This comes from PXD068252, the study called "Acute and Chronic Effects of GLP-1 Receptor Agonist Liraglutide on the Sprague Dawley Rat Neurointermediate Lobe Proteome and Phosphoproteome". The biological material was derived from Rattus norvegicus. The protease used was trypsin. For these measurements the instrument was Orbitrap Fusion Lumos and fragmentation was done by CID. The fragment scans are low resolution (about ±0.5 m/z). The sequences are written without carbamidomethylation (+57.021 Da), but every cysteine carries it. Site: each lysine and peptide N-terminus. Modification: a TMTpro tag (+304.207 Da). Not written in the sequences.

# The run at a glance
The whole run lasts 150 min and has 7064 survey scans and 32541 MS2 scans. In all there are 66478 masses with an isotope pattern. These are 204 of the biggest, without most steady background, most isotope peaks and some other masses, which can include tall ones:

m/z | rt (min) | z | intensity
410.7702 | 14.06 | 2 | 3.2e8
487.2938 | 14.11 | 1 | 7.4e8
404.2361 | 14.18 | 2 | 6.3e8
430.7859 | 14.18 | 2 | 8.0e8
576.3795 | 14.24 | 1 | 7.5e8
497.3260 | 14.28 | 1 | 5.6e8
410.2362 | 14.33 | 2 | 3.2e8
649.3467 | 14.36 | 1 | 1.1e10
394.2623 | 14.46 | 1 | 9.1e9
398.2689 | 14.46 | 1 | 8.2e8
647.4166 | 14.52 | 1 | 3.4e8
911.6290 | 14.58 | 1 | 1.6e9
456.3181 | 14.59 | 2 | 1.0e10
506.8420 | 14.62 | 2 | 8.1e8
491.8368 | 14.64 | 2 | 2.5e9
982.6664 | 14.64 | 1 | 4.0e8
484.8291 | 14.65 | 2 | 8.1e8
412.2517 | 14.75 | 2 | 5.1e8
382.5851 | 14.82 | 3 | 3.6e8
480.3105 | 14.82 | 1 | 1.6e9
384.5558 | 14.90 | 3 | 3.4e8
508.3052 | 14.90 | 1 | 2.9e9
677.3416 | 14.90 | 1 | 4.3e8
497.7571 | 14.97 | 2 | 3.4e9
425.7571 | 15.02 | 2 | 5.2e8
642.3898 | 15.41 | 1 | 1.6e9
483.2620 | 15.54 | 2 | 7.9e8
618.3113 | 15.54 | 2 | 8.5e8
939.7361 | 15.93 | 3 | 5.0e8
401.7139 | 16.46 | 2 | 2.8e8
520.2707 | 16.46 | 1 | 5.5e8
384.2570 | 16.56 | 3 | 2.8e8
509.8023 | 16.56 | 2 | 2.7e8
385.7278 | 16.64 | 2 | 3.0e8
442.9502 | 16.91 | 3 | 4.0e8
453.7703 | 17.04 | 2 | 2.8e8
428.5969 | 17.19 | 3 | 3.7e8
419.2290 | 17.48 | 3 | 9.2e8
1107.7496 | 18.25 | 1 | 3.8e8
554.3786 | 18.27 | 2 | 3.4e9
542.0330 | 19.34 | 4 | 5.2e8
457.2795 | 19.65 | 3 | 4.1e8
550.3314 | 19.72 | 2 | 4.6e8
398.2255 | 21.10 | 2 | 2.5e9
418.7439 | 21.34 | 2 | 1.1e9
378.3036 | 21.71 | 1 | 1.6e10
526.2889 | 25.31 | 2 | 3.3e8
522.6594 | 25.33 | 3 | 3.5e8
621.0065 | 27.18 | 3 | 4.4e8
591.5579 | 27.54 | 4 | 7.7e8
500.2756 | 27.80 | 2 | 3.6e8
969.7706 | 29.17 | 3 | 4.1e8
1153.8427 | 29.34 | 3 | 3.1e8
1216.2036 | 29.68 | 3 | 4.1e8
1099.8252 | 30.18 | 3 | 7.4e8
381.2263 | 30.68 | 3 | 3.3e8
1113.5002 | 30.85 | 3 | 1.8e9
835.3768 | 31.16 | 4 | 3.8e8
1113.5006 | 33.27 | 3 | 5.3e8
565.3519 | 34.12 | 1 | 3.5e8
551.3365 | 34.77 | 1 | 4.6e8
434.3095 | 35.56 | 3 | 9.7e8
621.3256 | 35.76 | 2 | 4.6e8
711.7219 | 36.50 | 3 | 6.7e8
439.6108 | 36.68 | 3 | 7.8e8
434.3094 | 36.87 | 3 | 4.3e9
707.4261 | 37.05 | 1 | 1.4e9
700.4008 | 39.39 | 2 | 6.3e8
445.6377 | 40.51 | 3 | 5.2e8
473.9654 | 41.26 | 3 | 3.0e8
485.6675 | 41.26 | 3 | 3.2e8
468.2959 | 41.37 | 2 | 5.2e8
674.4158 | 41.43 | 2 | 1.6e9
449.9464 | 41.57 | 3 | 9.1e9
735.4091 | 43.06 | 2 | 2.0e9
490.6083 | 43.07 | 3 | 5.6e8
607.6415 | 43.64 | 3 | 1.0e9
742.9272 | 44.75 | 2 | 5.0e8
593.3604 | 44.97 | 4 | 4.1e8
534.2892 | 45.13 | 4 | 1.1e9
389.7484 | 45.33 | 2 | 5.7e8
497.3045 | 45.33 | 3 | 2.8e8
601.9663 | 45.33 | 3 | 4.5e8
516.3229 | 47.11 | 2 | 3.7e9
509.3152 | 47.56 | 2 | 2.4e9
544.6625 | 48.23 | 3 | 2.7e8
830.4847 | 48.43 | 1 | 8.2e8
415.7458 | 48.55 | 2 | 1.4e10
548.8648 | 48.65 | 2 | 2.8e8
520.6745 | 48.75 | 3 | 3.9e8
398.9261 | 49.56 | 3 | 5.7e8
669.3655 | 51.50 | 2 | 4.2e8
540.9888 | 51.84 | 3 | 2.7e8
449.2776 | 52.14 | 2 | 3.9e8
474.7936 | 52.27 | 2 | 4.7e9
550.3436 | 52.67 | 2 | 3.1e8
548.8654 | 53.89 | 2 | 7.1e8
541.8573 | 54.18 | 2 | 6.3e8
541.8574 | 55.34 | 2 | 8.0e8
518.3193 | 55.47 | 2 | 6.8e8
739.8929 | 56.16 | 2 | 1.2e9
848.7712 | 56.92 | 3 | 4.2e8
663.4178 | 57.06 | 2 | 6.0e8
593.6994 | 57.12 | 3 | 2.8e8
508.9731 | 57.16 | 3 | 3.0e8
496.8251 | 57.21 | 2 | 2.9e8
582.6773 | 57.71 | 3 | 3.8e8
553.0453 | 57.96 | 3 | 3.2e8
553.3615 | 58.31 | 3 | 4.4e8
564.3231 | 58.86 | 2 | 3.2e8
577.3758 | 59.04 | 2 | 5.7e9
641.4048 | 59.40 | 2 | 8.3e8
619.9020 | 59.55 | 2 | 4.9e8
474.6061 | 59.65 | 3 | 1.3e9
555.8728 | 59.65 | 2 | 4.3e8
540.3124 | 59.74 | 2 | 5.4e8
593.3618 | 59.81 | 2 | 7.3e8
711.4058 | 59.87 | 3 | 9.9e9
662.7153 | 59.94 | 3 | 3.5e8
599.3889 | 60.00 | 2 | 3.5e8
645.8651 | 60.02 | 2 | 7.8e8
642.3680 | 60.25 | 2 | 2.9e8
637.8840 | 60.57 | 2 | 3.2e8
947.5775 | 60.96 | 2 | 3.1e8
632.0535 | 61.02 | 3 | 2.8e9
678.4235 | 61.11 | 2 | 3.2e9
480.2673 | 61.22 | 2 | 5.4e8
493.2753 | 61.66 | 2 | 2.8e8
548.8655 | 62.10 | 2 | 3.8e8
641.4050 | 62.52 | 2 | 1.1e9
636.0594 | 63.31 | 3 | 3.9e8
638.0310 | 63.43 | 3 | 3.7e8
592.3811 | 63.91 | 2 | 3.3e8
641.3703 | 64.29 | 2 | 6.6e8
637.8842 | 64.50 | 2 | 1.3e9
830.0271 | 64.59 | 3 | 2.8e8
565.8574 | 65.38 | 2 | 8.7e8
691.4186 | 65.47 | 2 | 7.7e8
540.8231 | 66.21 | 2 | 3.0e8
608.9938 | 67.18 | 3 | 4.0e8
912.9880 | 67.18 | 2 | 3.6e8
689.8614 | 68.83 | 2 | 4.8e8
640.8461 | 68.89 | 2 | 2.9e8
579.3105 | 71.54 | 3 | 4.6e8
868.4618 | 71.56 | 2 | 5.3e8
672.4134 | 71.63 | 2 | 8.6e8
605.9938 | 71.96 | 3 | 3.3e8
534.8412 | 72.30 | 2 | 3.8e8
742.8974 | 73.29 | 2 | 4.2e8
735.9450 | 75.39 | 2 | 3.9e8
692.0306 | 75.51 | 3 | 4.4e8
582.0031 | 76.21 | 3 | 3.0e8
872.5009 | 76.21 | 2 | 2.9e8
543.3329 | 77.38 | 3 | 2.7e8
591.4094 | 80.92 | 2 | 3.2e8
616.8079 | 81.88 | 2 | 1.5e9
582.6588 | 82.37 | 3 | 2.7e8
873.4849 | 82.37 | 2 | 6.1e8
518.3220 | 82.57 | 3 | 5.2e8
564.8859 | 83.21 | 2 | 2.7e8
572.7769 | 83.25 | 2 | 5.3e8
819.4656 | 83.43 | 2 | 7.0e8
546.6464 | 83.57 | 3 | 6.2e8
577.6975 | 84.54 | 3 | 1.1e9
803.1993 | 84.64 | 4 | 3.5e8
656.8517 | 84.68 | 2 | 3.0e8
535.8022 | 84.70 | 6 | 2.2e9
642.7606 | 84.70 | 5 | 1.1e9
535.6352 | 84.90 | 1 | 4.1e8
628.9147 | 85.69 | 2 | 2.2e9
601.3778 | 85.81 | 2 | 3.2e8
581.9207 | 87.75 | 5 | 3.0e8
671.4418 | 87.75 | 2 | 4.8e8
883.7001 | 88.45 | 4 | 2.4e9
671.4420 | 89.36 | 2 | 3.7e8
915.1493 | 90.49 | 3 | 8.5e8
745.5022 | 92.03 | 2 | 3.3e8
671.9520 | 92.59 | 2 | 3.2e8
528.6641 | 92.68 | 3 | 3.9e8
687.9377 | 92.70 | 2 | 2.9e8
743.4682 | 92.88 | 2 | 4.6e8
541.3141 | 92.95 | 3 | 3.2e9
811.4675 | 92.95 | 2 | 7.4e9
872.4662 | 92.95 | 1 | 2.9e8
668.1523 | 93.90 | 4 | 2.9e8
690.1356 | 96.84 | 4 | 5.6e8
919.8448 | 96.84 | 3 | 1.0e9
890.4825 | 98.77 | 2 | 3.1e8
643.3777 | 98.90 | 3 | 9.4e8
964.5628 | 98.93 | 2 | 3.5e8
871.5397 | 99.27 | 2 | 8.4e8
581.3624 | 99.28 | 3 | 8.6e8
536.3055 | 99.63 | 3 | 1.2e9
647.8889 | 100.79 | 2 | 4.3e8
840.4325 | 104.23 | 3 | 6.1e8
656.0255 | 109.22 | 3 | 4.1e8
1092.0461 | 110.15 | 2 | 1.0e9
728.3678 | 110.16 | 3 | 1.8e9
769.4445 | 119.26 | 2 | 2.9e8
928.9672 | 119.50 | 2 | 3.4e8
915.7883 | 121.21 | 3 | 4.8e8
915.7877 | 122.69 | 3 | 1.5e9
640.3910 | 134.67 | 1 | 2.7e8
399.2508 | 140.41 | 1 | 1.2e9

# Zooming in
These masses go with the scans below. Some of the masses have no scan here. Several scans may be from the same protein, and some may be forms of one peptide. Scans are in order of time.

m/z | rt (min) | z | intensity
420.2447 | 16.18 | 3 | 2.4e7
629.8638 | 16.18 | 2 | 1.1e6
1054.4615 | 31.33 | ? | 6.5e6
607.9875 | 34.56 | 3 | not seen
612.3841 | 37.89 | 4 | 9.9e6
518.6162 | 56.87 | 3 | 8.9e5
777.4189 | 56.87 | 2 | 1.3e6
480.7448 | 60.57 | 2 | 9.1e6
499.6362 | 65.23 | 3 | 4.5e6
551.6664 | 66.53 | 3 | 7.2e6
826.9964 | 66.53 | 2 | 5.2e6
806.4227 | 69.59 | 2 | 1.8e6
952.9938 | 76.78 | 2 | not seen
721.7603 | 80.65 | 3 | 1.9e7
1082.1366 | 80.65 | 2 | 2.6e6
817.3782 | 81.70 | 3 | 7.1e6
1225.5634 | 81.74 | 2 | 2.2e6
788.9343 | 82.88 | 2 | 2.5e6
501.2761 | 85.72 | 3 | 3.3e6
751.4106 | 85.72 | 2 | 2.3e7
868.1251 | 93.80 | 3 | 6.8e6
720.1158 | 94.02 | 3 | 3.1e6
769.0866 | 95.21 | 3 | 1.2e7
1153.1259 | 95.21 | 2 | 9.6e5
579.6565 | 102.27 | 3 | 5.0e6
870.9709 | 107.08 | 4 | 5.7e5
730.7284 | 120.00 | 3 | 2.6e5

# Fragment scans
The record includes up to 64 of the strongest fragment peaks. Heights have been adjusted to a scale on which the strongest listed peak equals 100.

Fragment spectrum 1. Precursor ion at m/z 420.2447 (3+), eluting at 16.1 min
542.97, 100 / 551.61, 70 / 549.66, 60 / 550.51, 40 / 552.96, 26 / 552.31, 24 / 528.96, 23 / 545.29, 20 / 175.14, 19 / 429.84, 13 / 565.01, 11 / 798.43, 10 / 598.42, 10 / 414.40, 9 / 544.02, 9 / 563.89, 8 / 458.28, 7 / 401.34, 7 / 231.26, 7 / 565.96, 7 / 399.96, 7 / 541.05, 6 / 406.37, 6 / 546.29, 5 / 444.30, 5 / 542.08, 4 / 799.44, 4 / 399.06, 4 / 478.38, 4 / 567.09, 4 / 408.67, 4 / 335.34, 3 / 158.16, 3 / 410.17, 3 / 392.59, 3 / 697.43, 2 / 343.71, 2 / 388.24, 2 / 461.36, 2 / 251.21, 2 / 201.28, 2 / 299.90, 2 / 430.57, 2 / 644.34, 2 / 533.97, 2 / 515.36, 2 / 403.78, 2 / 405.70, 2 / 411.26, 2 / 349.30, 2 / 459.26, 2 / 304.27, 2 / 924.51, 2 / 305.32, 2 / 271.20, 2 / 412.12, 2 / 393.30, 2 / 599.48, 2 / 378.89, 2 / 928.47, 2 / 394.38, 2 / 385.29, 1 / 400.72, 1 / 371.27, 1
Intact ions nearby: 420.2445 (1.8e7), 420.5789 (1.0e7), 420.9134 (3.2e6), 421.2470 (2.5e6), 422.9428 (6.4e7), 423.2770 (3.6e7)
Identified fragments: 175.14 y1; 201.28 y3++; 458.28 y4; 545.29 y5; 644.34 y6; 798.43 y8; 399.96 y8++; 461.36 b1; 231.26 b1++; 429.84 b6++; 478.38 b7++; 542.97 b8++; 158.16 y1-NH3; 598.42 b3-NH3; 697.43 b4-NH3; 414.40 prec-H2O+++; 459.26 y4 isotope; 546.29 y5 isotope; 599.48 b3-NH3 isotope; 799.44 y8 isotope
Sequence: RPGVSGPER
Reliability: 99%

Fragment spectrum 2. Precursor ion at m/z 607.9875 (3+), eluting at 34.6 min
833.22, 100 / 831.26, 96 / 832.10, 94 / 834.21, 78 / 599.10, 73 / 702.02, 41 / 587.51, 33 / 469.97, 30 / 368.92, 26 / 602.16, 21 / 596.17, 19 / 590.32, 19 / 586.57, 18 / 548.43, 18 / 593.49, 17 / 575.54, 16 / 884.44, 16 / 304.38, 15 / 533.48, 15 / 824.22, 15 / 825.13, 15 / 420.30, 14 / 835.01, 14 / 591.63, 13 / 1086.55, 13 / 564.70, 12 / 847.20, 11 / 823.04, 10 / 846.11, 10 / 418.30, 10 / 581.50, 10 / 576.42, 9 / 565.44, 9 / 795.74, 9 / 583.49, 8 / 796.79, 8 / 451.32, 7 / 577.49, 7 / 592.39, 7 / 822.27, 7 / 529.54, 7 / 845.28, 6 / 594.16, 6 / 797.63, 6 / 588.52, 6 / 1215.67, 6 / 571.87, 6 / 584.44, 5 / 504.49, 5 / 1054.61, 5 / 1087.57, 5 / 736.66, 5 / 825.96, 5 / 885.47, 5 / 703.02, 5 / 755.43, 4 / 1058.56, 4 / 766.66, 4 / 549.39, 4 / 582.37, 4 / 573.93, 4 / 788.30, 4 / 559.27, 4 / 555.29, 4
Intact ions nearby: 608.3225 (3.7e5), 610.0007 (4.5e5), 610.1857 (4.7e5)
Identified fragments: 304.38 y2++; 736.66 y3; 368.92 y3++; 469.97 y5++; 702.02 y9++; 420.30 b1; 583.49 b2; 755.43 b4; 884.44 b5; 1086.55 b7; 1215.67 b8; 565.44 b2-H2O; 555.29 a2; 602.16 prec-H2O+++; 885.47 b5 isotope; 1087.57 b7 isotope
Sequence: DYTAESDEKR
Reliability: 95%

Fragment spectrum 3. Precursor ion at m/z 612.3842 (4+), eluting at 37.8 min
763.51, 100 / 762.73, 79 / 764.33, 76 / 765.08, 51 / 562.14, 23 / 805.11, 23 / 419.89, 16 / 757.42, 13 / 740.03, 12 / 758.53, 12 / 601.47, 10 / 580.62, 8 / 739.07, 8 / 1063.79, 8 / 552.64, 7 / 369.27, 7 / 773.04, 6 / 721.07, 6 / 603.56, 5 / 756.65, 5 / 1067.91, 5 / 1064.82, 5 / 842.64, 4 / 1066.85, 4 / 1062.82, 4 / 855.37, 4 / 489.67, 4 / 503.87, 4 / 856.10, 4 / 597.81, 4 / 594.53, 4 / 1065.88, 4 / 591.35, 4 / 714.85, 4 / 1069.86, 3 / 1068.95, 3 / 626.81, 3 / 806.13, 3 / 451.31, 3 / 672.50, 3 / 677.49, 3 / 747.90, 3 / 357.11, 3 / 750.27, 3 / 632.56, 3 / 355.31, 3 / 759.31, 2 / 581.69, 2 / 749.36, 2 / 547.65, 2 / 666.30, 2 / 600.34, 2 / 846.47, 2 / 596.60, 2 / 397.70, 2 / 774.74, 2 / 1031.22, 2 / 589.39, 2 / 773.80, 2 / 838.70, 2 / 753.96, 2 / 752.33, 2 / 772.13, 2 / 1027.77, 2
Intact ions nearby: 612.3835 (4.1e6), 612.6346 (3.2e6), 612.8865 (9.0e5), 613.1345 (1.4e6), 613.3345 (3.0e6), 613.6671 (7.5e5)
Identified fragments: 451.31 y1; 763.51 y4; 677.49 y7++; 721.07 y8++; 756.65 y9++; 805.11 y10++; 419.89 b2++; 842.64 b8++; 562.14 b8+++
Sequence: KTPASTGKPNTK
Reliability: 99%

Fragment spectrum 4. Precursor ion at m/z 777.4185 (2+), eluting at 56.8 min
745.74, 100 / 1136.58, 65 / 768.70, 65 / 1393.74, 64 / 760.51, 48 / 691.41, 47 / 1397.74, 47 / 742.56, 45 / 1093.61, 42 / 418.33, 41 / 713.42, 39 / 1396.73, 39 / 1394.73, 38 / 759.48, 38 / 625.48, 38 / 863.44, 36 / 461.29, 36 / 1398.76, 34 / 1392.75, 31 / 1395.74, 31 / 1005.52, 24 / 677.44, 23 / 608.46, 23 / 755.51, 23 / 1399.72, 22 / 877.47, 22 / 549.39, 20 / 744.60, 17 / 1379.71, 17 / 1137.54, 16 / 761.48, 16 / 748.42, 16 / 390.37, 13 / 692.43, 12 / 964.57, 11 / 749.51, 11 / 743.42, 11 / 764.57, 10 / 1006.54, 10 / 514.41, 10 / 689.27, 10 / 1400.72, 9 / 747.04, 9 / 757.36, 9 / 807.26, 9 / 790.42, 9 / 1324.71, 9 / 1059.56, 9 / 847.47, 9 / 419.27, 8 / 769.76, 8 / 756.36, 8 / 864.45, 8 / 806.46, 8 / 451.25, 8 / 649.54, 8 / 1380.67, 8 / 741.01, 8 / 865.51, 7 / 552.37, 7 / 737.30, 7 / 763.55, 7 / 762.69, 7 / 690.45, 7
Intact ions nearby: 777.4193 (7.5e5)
Identified fragments: 461.29 y4; 689.27 y6; 790.42 y7; 877.47 y8; 1005.52 y9; 1136.58 y10; 418.33 b1; 549.39 b2; 677.44 b3; 764.57 b4; 865.51 b5; 964.57 b6; 1093.61 b7; 1379.71 b10; 847.47 b5-H2O; 390.37 a1; 649.54 a3; 768.70 prec-H2O++; 419.27 b1 isotope; 1006.54 y9 isotope; 1137.54 y10 isotope; 1380.67 b10 isotope
Sequence: LMQSTVESAQR
Reliability: 99%

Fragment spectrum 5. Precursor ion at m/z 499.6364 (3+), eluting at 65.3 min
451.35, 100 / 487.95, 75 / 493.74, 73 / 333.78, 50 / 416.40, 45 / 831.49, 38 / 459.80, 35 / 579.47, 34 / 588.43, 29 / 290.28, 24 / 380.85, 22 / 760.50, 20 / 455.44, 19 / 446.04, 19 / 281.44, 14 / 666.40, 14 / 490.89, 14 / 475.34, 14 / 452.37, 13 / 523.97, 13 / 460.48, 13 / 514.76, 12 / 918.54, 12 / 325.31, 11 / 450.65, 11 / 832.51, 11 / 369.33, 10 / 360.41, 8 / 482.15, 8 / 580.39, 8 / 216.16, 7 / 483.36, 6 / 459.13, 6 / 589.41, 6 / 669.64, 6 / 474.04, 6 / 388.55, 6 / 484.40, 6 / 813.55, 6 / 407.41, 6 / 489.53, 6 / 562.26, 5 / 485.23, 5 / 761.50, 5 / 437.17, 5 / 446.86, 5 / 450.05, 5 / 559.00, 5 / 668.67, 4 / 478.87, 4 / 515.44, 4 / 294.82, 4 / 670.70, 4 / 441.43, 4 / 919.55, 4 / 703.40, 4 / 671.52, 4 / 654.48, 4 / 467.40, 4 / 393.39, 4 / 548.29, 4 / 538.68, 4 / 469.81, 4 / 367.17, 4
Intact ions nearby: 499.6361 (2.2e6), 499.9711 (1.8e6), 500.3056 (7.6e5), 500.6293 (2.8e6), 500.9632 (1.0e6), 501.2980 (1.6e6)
Identified fragments: 451.35 y1; 579.47 y2; 290.28 y2++; 666.40 y3; 333.78 y3++; 369.33 y4++; 515.44 b2; 760.50 b5; 380.85 b5++; 831.49 b6; 416.40 b6++; 918.54 b7; 459.80 b7++; 523.97 b8++; 813.55 b6-H2O; 514.76 b8-H2O++; 493.74 prec-H2O+++; 452.37 y1 isotope; 580.39 y2 isotope; 761.50 b5 isotope; 832.51 b6 isotope; 919.55 b7 isotope
Sequence: PLSSAASQK
Reliability: 85%

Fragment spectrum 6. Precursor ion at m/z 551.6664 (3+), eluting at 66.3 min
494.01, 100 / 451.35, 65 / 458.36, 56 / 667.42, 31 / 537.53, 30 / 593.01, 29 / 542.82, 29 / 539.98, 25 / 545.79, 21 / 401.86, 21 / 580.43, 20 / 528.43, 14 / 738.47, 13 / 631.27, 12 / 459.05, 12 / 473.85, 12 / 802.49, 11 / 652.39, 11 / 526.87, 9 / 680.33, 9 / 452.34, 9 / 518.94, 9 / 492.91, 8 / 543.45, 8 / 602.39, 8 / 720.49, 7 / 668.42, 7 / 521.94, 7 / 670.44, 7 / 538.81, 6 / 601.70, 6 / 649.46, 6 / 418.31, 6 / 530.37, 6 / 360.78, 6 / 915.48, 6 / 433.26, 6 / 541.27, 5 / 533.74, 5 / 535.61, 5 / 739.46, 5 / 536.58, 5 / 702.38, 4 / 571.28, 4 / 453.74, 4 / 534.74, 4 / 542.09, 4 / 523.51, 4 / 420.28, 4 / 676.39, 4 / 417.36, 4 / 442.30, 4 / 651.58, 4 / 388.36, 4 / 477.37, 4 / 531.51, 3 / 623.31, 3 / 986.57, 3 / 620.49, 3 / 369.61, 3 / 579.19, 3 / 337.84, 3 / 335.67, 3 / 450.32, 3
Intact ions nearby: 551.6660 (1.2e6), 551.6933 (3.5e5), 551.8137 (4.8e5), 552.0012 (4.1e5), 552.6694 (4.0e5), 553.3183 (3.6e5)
Identified fragments: 451.35 y1; 580.43 y2; 667.42 y3; 738.47 y4; 418.31 b1; 802.49 b4; 401.86 b4++; 458.36 b5++; 986.57 b6; 494.01 b6++; 537.53 b7++; 649.46 y3-H2O; 593.01 b8-H2O++; 528.43 b7-H2O++ or b2-H2O; 452.34 y1 isotope; 668.42 y3 isotope; 739.46 y4 isotope
Sequence: LQQQLASEK
Reliability: 99%

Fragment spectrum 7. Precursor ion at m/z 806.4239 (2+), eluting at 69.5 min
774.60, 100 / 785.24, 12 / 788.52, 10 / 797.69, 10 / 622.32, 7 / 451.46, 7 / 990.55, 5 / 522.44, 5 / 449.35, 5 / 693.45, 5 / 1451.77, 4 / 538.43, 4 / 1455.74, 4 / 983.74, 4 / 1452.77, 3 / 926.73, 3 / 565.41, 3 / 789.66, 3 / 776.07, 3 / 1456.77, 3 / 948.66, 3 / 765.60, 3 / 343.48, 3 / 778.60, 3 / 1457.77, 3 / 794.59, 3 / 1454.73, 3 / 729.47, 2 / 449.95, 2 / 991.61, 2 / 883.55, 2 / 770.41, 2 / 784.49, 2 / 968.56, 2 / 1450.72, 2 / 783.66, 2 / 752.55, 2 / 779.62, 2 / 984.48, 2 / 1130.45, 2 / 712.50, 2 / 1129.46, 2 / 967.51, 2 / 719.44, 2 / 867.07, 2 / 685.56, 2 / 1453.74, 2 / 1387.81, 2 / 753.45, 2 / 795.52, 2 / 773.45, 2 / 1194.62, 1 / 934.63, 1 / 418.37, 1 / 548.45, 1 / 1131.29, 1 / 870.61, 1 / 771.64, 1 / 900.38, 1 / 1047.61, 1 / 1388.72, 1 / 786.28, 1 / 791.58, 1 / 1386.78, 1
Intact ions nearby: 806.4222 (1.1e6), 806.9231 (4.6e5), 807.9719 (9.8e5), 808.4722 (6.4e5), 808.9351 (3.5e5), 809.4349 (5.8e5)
Identified fragments: 451.46 y1; 565.41 y3; 990.55 y6; 622.32 b3; 797.69 prec-H2O++; 991.61 y6 isotope
Sequence: TTDMM[Oxidation]FGGK
Reliability: 80%
Not ruled out: TTDM[Oxidation]MFGGK [10%]
The fragments leave the site open.

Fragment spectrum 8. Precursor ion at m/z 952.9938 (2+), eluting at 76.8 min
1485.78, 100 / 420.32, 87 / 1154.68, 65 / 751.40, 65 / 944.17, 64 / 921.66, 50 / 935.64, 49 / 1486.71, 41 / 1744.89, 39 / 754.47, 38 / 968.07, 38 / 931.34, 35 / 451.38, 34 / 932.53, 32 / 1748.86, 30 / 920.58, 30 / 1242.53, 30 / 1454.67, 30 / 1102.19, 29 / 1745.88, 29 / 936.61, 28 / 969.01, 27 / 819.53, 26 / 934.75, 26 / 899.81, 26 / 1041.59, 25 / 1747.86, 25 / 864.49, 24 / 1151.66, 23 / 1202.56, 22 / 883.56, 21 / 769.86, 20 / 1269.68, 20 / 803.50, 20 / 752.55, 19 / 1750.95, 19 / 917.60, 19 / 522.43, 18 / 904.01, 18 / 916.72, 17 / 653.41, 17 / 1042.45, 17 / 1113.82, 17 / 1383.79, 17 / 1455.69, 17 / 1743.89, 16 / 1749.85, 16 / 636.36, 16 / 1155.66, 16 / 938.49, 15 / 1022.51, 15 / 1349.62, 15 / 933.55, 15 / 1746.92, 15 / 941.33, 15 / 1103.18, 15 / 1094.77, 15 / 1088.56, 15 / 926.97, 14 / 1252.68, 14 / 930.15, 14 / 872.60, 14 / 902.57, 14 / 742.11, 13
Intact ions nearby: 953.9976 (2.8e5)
Identified fragments: 451.38 y1; 522.43 y2; 653.41 y3; 754.47 y4; 883.56 y5; 1041.59 y7; 1154.68 y8; 1269.68 y9; 1485.78 y11; 420.32 b1; 636.36 b3; 751.40 b4; 864.49 b5; 1022.51 b7; 1151.66 b8; 1383.79 b10; 1454.67 b11; 1252.68 b9 or y9-NH3; 944.17 prec-H2O++; 752.55 b4 isotope; 1042.45 y7 isotope; 1155.66 y8 isotope; 1455.69 b11 isotope; 1486.71 y11 isotope
Sequence: N[Deamidated]SEDLSAETMAK
Reliability: 99%

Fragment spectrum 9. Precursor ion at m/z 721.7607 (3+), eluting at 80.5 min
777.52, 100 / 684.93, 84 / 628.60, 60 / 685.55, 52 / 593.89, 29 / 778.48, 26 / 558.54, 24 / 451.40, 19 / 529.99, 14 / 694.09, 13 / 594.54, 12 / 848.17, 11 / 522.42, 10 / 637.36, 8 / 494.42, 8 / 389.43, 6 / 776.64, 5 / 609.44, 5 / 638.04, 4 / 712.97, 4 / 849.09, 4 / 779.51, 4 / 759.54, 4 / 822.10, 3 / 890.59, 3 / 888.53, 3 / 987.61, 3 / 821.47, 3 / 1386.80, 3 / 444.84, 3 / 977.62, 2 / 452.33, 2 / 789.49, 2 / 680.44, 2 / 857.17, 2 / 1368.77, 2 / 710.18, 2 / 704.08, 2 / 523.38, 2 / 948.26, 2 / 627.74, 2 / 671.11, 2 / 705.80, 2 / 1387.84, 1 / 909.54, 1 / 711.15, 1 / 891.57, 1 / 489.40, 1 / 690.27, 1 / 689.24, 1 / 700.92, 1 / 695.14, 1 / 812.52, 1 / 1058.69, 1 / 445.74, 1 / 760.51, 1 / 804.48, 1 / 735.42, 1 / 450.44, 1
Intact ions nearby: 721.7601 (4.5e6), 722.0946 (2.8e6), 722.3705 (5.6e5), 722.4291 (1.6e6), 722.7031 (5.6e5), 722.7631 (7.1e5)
Identified fragments: 451.40 y1; 522.42 y2; 609.44 y3; 680.44 y4; 777.52 y5; 389.43 y5++; 890.59 y6; 977.62 y7; 789.49 b4; 888.53 b5; 444.84 b5++; 987.61 b6; 494.42 b6++; 529.99 b7++; 558.54 b8++; 593.89 b9++; 637.36 b10++; 1386.80 b11; 694.09 b11++; 821.47 b14++; 759.54 y5-H2O; 628.60 b10-H2O++; 684.93 b11-H2O++; 848.17 b15-H2O++; 452.33 y1 isotope; 523.38 y2 isotope; 760.51 y5-H2O isotope; 778.48 y5 isotope; 891.57 y6 isotope; 1387.84 b11 isotope
Sequence: QQEVVVAGASLPASAK
Reliability: 99%

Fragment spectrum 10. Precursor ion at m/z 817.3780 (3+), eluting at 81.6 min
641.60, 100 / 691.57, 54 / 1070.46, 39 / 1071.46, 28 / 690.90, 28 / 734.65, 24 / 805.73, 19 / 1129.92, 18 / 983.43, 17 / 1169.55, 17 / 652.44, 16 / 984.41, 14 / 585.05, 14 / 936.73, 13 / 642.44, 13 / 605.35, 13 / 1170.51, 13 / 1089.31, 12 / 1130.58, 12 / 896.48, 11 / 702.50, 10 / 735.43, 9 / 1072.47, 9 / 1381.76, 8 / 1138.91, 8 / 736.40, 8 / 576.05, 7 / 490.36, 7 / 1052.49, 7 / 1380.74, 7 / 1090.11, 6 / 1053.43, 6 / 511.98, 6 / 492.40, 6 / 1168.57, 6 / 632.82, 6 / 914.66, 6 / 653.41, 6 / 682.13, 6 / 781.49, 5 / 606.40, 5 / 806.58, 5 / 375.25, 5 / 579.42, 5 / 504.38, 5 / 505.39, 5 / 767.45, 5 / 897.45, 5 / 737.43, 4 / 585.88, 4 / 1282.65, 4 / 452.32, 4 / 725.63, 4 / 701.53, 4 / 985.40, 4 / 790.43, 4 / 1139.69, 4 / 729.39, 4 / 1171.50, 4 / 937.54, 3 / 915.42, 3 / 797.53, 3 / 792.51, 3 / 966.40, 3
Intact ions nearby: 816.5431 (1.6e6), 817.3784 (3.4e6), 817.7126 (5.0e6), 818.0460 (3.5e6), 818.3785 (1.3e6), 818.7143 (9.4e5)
Identified fragments: 375.25 y3; 490.36 y4; 605.35 y5; 983.43 y8; 1070.46 y9; 1169.55 y10; 1282.65 y11; 452.32 b1; 652.44 b3; 767.45 b4; 896.48 b5; 1168.57 b8; 641.60 b9++; 1380.74 b10; 690.90 b10++; 1089.31 b17++; 966.40 y8-NH3; 1052.49 y9-H2O; 585.05 b8++ or y10++; 734.65 b11++ or y13++; 606.40 y5 isotope; 653.41 b3 isotope; 897.45 b5 isotope; 1071.46 y9 isotope; 1170.51 y10 isotope
Sequence: M[Oxidation]TVDESGQLVSCSMDDTVR
Reliability: 99%

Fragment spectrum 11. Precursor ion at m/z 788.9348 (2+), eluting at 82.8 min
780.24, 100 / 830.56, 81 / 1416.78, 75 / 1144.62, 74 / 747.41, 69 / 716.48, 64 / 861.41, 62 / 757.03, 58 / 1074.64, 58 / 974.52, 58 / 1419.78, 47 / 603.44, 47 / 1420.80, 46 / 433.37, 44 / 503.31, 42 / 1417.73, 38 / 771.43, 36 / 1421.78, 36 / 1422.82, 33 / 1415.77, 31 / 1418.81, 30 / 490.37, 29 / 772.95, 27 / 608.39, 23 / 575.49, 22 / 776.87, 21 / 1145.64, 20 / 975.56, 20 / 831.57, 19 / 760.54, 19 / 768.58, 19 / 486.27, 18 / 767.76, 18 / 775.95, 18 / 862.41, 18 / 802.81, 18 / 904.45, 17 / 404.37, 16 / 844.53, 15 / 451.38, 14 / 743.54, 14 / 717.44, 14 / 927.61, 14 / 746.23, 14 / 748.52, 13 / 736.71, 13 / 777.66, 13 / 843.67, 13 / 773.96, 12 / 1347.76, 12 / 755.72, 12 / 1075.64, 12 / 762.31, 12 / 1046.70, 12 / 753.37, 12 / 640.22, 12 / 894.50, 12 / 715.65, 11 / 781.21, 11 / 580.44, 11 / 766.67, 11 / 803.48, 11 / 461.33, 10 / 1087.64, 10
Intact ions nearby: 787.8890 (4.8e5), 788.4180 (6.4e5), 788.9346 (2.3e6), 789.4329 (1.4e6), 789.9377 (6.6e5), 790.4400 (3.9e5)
Identified fragments: 503.31 y4; 747.41 y6; 861.41 y7; 974.52 y8; 1087.64 y9; 1144.62 y10; 433.37 b1; 490.37 b2; 603.44 b3; 716.48 b4; 830.56 b5; 927.61 b6; 1074.64 b7; 486.27 y4-NH3; 575.49 a3; 1046.70 a7; 780.24 prec-H2O++; 717.44 b4 isotope; 748.52 y6 isotope; 831.57 b5 isotope; 862.41 y7 isotope; 975.56 y8 isotope; 1075.64 b7 isotope; 1145.64 y10 isotope
Sequence: QGIINPFPACR
Reliability: 99%

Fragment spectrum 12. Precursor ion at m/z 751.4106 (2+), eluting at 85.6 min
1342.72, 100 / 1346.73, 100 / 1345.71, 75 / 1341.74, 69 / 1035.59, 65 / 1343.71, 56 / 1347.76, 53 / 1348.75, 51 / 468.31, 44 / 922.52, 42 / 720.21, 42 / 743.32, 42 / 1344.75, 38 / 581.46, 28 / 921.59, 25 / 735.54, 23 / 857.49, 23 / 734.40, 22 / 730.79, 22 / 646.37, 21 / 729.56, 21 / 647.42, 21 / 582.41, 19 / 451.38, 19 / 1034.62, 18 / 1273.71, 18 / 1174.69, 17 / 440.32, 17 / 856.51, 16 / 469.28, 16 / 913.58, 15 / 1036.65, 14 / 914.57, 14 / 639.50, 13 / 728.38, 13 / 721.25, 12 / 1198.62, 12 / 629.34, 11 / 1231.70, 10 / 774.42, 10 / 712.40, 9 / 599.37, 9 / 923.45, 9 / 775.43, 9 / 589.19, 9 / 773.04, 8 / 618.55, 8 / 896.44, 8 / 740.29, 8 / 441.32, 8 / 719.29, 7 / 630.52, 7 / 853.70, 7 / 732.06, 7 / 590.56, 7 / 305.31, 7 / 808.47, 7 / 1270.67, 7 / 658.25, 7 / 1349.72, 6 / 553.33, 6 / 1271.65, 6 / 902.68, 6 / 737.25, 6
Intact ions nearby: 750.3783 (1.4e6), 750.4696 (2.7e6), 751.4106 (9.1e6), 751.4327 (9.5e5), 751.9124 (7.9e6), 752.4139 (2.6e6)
Identified fragments: 646.37 y6; 774.42 y7; 921.59 y8; 1034.62 y9; 468.31 b1; 581.46 b2; 728.38 b3; 856.51 b4; 913.58 b5; 629.34 y6-NH3; 440.32 a1; 553.33 a2; 743.32 prec-NH3++; 469.28 b1 isotope
Sequence: YIFQGPYGPR
Reliability: 90%

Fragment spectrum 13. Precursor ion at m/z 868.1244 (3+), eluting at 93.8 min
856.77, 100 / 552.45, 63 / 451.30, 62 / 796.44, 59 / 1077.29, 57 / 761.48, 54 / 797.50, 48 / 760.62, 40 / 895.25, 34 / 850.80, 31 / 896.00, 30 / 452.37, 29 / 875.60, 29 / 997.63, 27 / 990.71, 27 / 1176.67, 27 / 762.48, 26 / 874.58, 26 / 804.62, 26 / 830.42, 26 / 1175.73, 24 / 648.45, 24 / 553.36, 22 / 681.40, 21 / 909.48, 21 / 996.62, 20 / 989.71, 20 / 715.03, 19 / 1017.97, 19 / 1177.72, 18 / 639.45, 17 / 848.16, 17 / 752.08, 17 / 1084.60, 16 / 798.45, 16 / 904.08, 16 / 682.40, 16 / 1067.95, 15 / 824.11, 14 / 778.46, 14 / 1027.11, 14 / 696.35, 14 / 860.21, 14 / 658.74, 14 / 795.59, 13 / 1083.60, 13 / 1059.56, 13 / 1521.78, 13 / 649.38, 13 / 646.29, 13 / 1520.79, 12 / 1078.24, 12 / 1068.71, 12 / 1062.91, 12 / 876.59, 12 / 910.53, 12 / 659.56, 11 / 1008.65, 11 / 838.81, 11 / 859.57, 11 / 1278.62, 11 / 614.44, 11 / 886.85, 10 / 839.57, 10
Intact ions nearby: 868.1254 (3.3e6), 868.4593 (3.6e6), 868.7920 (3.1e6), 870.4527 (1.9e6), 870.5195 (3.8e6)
Identified fragments: 451.30 y1; 552.45 y2; 681.40 y3; 796.44 y4; 909.48 y5; 996.62 y6; 1083.60 y7; 648.45 b3; 761.48 b4; 874.58 b5; 989.71 b6; 1175.73 b8; 696.35 b11++; 760.62 b12++; 904.08 b15++; 778.46 y4-H2O; 895.25 b15-H2O++; 553.36 y2 isotope; 649.38 b3 isotope; 762.48 b4 isotope; 910.53 y5 isotope
Sequence: TEILLDGETGGESSLDETK
Reliability: 99%

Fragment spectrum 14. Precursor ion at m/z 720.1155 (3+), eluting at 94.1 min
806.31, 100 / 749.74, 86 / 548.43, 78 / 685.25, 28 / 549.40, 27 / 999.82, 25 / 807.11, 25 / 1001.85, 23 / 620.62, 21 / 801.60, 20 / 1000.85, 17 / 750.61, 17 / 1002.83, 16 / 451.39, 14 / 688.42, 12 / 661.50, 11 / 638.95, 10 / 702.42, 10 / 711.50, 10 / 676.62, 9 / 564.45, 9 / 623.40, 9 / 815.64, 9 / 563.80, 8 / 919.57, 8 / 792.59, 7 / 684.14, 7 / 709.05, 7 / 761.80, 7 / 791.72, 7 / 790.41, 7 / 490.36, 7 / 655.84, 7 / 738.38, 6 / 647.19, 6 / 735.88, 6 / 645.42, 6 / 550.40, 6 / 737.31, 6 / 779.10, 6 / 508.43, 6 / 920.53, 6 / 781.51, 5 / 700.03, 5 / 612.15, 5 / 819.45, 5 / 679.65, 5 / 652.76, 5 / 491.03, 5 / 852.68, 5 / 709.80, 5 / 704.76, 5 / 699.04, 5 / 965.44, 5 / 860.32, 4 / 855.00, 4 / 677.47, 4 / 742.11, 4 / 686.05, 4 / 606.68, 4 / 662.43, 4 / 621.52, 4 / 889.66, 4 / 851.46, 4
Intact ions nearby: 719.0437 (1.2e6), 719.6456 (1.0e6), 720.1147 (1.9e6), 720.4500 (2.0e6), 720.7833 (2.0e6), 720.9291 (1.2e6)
Identified fragments: 451.39 y1; 548.43 y2; 661.50 y3; 790.41 y4; 919.57 y5; 711.50 y9++; 620.62 b5++; 685.25 b6++; 749.74 b7++; 806.31 b8++; 549.40 y2 isotope; 662.43 y3 isotope; 920.53 y5 isotope
Sequence: KIEFIEELPK
Reliability: 99%

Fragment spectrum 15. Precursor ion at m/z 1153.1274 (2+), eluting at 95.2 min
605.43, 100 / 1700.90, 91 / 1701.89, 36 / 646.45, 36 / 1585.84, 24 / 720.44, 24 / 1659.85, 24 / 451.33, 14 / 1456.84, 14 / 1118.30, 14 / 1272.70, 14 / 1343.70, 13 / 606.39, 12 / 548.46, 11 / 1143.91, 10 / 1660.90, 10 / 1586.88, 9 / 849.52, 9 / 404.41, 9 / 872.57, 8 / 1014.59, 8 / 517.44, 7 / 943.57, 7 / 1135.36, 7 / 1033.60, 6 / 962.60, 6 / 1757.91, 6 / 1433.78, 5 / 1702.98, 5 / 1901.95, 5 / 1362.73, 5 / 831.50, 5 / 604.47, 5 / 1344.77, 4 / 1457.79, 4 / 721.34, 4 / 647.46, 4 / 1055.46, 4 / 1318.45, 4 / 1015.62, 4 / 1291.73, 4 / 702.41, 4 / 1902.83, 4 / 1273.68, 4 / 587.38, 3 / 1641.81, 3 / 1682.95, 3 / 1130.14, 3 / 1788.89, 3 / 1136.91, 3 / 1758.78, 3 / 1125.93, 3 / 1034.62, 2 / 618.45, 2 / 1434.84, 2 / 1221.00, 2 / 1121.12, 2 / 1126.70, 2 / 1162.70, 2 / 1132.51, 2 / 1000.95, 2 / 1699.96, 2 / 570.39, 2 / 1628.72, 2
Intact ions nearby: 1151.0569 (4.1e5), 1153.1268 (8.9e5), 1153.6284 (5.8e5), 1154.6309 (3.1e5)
Identified fragments: 451.33 y1; 548.46 y2; 605.43 y3; 720.44 y4; 849.52 y5; 962.60 y6; 1033.60 y7; 1162.70 y8; 1291.73 y9; 1362.73 y10; 1433.78 y11; 1659.85 y13; 1788.89 y14; 1901.95 y15; 404.41 b1; 517.44 b2; 646.45 b3; 872.57 b5; 943.57 b6; 1014.59 b7; 1272.70 b9; 1343.70 b10; 1456.84 b11; 1585.84 b12; 1700.90 b13; 1757.91 b14; 587.38 y3-H2O; 702.41 y4-H2O; 831.50 y5-H2O; 1641.81 y13-H2O; 1682.95 b13-H2O; 618.45 a3; 1143.91 prec-H2O++; 606.39 y3 isotope; 647.46 b3 isotope; 721.34 y4 isotope; 1034.62 y7 isotope; 1434.84 y11 isotope; 1457.79 b11 isotope; 1586.88 b12 isotope; 1660.90 y13 isotope; 1701.89 b13 isotope; 1758.78 b14 isotope; 1902.83 y15 isotope
Sequence: VLEPEAAEEALEN[Deamidated]GPK
Reliability: 99%

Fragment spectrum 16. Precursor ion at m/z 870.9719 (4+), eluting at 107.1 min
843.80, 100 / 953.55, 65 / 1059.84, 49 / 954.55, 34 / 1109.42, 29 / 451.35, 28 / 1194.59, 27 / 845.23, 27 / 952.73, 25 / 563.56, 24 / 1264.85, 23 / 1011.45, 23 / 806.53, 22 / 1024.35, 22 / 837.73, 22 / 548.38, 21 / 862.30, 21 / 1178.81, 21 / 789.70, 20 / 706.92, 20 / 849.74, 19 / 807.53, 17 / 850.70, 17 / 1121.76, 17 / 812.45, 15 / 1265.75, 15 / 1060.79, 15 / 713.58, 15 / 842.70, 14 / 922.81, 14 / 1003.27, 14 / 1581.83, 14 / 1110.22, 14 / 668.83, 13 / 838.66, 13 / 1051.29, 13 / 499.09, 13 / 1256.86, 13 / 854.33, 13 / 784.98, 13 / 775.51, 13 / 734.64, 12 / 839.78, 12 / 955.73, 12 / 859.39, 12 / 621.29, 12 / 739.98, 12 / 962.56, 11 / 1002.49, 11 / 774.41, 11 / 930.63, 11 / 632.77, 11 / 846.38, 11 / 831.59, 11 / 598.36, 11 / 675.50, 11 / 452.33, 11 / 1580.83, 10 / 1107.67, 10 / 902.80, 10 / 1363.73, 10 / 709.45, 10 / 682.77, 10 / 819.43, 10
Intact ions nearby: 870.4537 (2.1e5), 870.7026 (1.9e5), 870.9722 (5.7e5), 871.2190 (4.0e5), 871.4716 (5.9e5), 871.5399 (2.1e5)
Identified fragments: 451.35 y1; 499.09 y3++; 563.56 y4++; 734.64 y7++; 784.98 y8++; 922.81 y10++; 1002.49 y11++; 1059.84 y12++; 706.92 y12+++; 1109.42 y13++; 843.80 y16+++; 806.53 b5; 953.55 b6; 1363.73 b10; 819.43 b12++; 1178.81 b18++; 675.50 b4-H2O; 1264.85 y16++ or b9; 452.33 y1 isotope; 954.55 b6 isotope
Sequence: DVSSLFPDVVNCM[Oxidation]QTDNLELKK
Reliability: 90%
Not ruled out: PGYALFPDVVNCM[Oxidation]QTDNLELKK [10%]
More than one sequence is compatible with the scan.

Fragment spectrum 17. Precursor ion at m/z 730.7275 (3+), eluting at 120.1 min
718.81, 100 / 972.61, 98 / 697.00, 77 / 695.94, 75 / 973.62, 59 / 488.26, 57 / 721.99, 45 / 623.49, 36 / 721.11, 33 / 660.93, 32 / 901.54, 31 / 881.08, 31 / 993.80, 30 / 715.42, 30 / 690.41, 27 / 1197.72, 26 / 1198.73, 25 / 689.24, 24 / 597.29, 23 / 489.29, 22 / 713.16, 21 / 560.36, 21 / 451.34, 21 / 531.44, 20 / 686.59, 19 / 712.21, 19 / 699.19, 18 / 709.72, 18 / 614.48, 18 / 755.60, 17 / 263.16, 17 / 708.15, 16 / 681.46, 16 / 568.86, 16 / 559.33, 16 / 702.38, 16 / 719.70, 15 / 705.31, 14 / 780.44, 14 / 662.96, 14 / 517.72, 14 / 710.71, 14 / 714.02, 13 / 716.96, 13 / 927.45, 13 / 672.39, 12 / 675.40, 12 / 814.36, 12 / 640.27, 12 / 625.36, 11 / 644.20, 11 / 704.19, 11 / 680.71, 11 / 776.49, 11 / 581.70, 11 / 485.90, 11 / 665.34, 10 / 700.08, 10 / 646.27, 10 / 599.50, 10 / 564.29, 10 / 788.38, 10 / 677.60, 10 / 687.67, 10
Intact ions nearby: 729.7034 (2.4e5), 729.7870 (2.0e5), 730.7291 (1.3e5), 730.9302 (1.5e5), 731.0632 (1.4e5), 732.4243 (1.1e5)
Identified fragments: -
Sequence: unassigned

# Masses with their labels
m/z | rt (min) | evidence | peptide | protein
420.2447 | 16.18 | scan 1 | RPGVSGPER | Hap1
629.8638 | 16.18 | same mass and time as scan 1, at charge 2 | RPGVSGPER | Hap1
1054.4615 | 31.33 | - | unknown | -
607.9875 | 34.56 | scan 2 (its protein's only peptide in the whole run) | DYTAESDEKR | Gramd1b (rests on one peptide)
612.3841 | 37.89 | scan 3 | KTPASTGKPNTK | Top2b
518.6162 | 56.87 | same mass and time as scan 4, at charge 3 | LMQSTVESAQR | Mthfd1
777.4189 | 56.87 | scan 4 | LMQSTVESAQR | Mthfd1
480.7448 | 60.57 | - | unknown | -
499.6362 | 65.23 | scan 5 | PLSSAASQK | -
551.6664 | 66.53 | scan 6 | LQQQLASEK | Hap1
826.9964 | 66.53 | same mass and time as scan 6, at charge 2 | LQQQLASEK | Hap1
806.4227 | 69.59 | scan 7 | TTDMM[Oxidation]FGGK (site uncertain) | a variant or close relative of Ahcyl1
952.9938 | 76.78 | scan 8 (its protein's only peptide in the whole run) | N[Deamidated]SEDLSAETMAK | Ppme1 (rests on one peptide)
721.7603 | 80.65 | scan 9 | QQEVVVAGASLPASAK | Acbd3
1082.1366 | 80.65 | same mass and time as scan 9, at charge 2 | QQEVVVAGASLPASAK | Acbd3
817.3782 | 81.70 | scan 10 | M[Oxidation]TVDESGQLVSCSMDDTVR | Wdr1
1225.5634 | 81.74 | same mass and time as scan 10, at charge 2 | M[Oxidation]TVDESGQLVSCSMDDTVR | Wdr1
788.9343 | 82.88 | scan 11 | QGIINPFPACR | Kif21a
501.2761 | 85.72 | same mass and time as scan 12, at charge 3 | YIFQGPYGPR | Hap1
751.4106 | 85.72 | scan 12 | YIFQGPYGPR | Hap1
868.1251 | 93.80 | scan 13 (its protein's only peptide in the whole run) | TEILLDGETGGESSLDETK | Palm3 (rests on one peptide)
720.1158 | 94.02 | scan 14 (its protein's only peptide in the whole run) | KIEFIEELPK | Acsm3 (rests on one peptide)
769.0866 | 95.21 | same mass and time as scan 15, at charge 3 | VLEPEAAEEALEN[Deamidated]GPK | Acbd3
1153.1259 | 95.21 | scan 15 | VLEPEAAEEALEN[Deamidated]GPK | Acbd3
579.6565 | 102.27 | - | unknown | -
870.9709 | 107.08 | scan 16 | DVSSLFPDVVNCM[Oxidation]QTDNLELKK | Ap2b1
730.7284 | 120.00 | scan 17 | unknown | -

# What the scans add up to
- Scans 1, 6 and 12: 3 peptides of Huntingtin-associated protein 1 (Hap1, P54256). These scans cover residues 81-90, 113-121 and 362-370 of its 629 residues.
- Scans 9 and 15: 2 peptides of Golgi resident protein GCP60 (Acbd3, A6JGH4). These scans cover residues 304-319 and 345-360 of its 526 residues.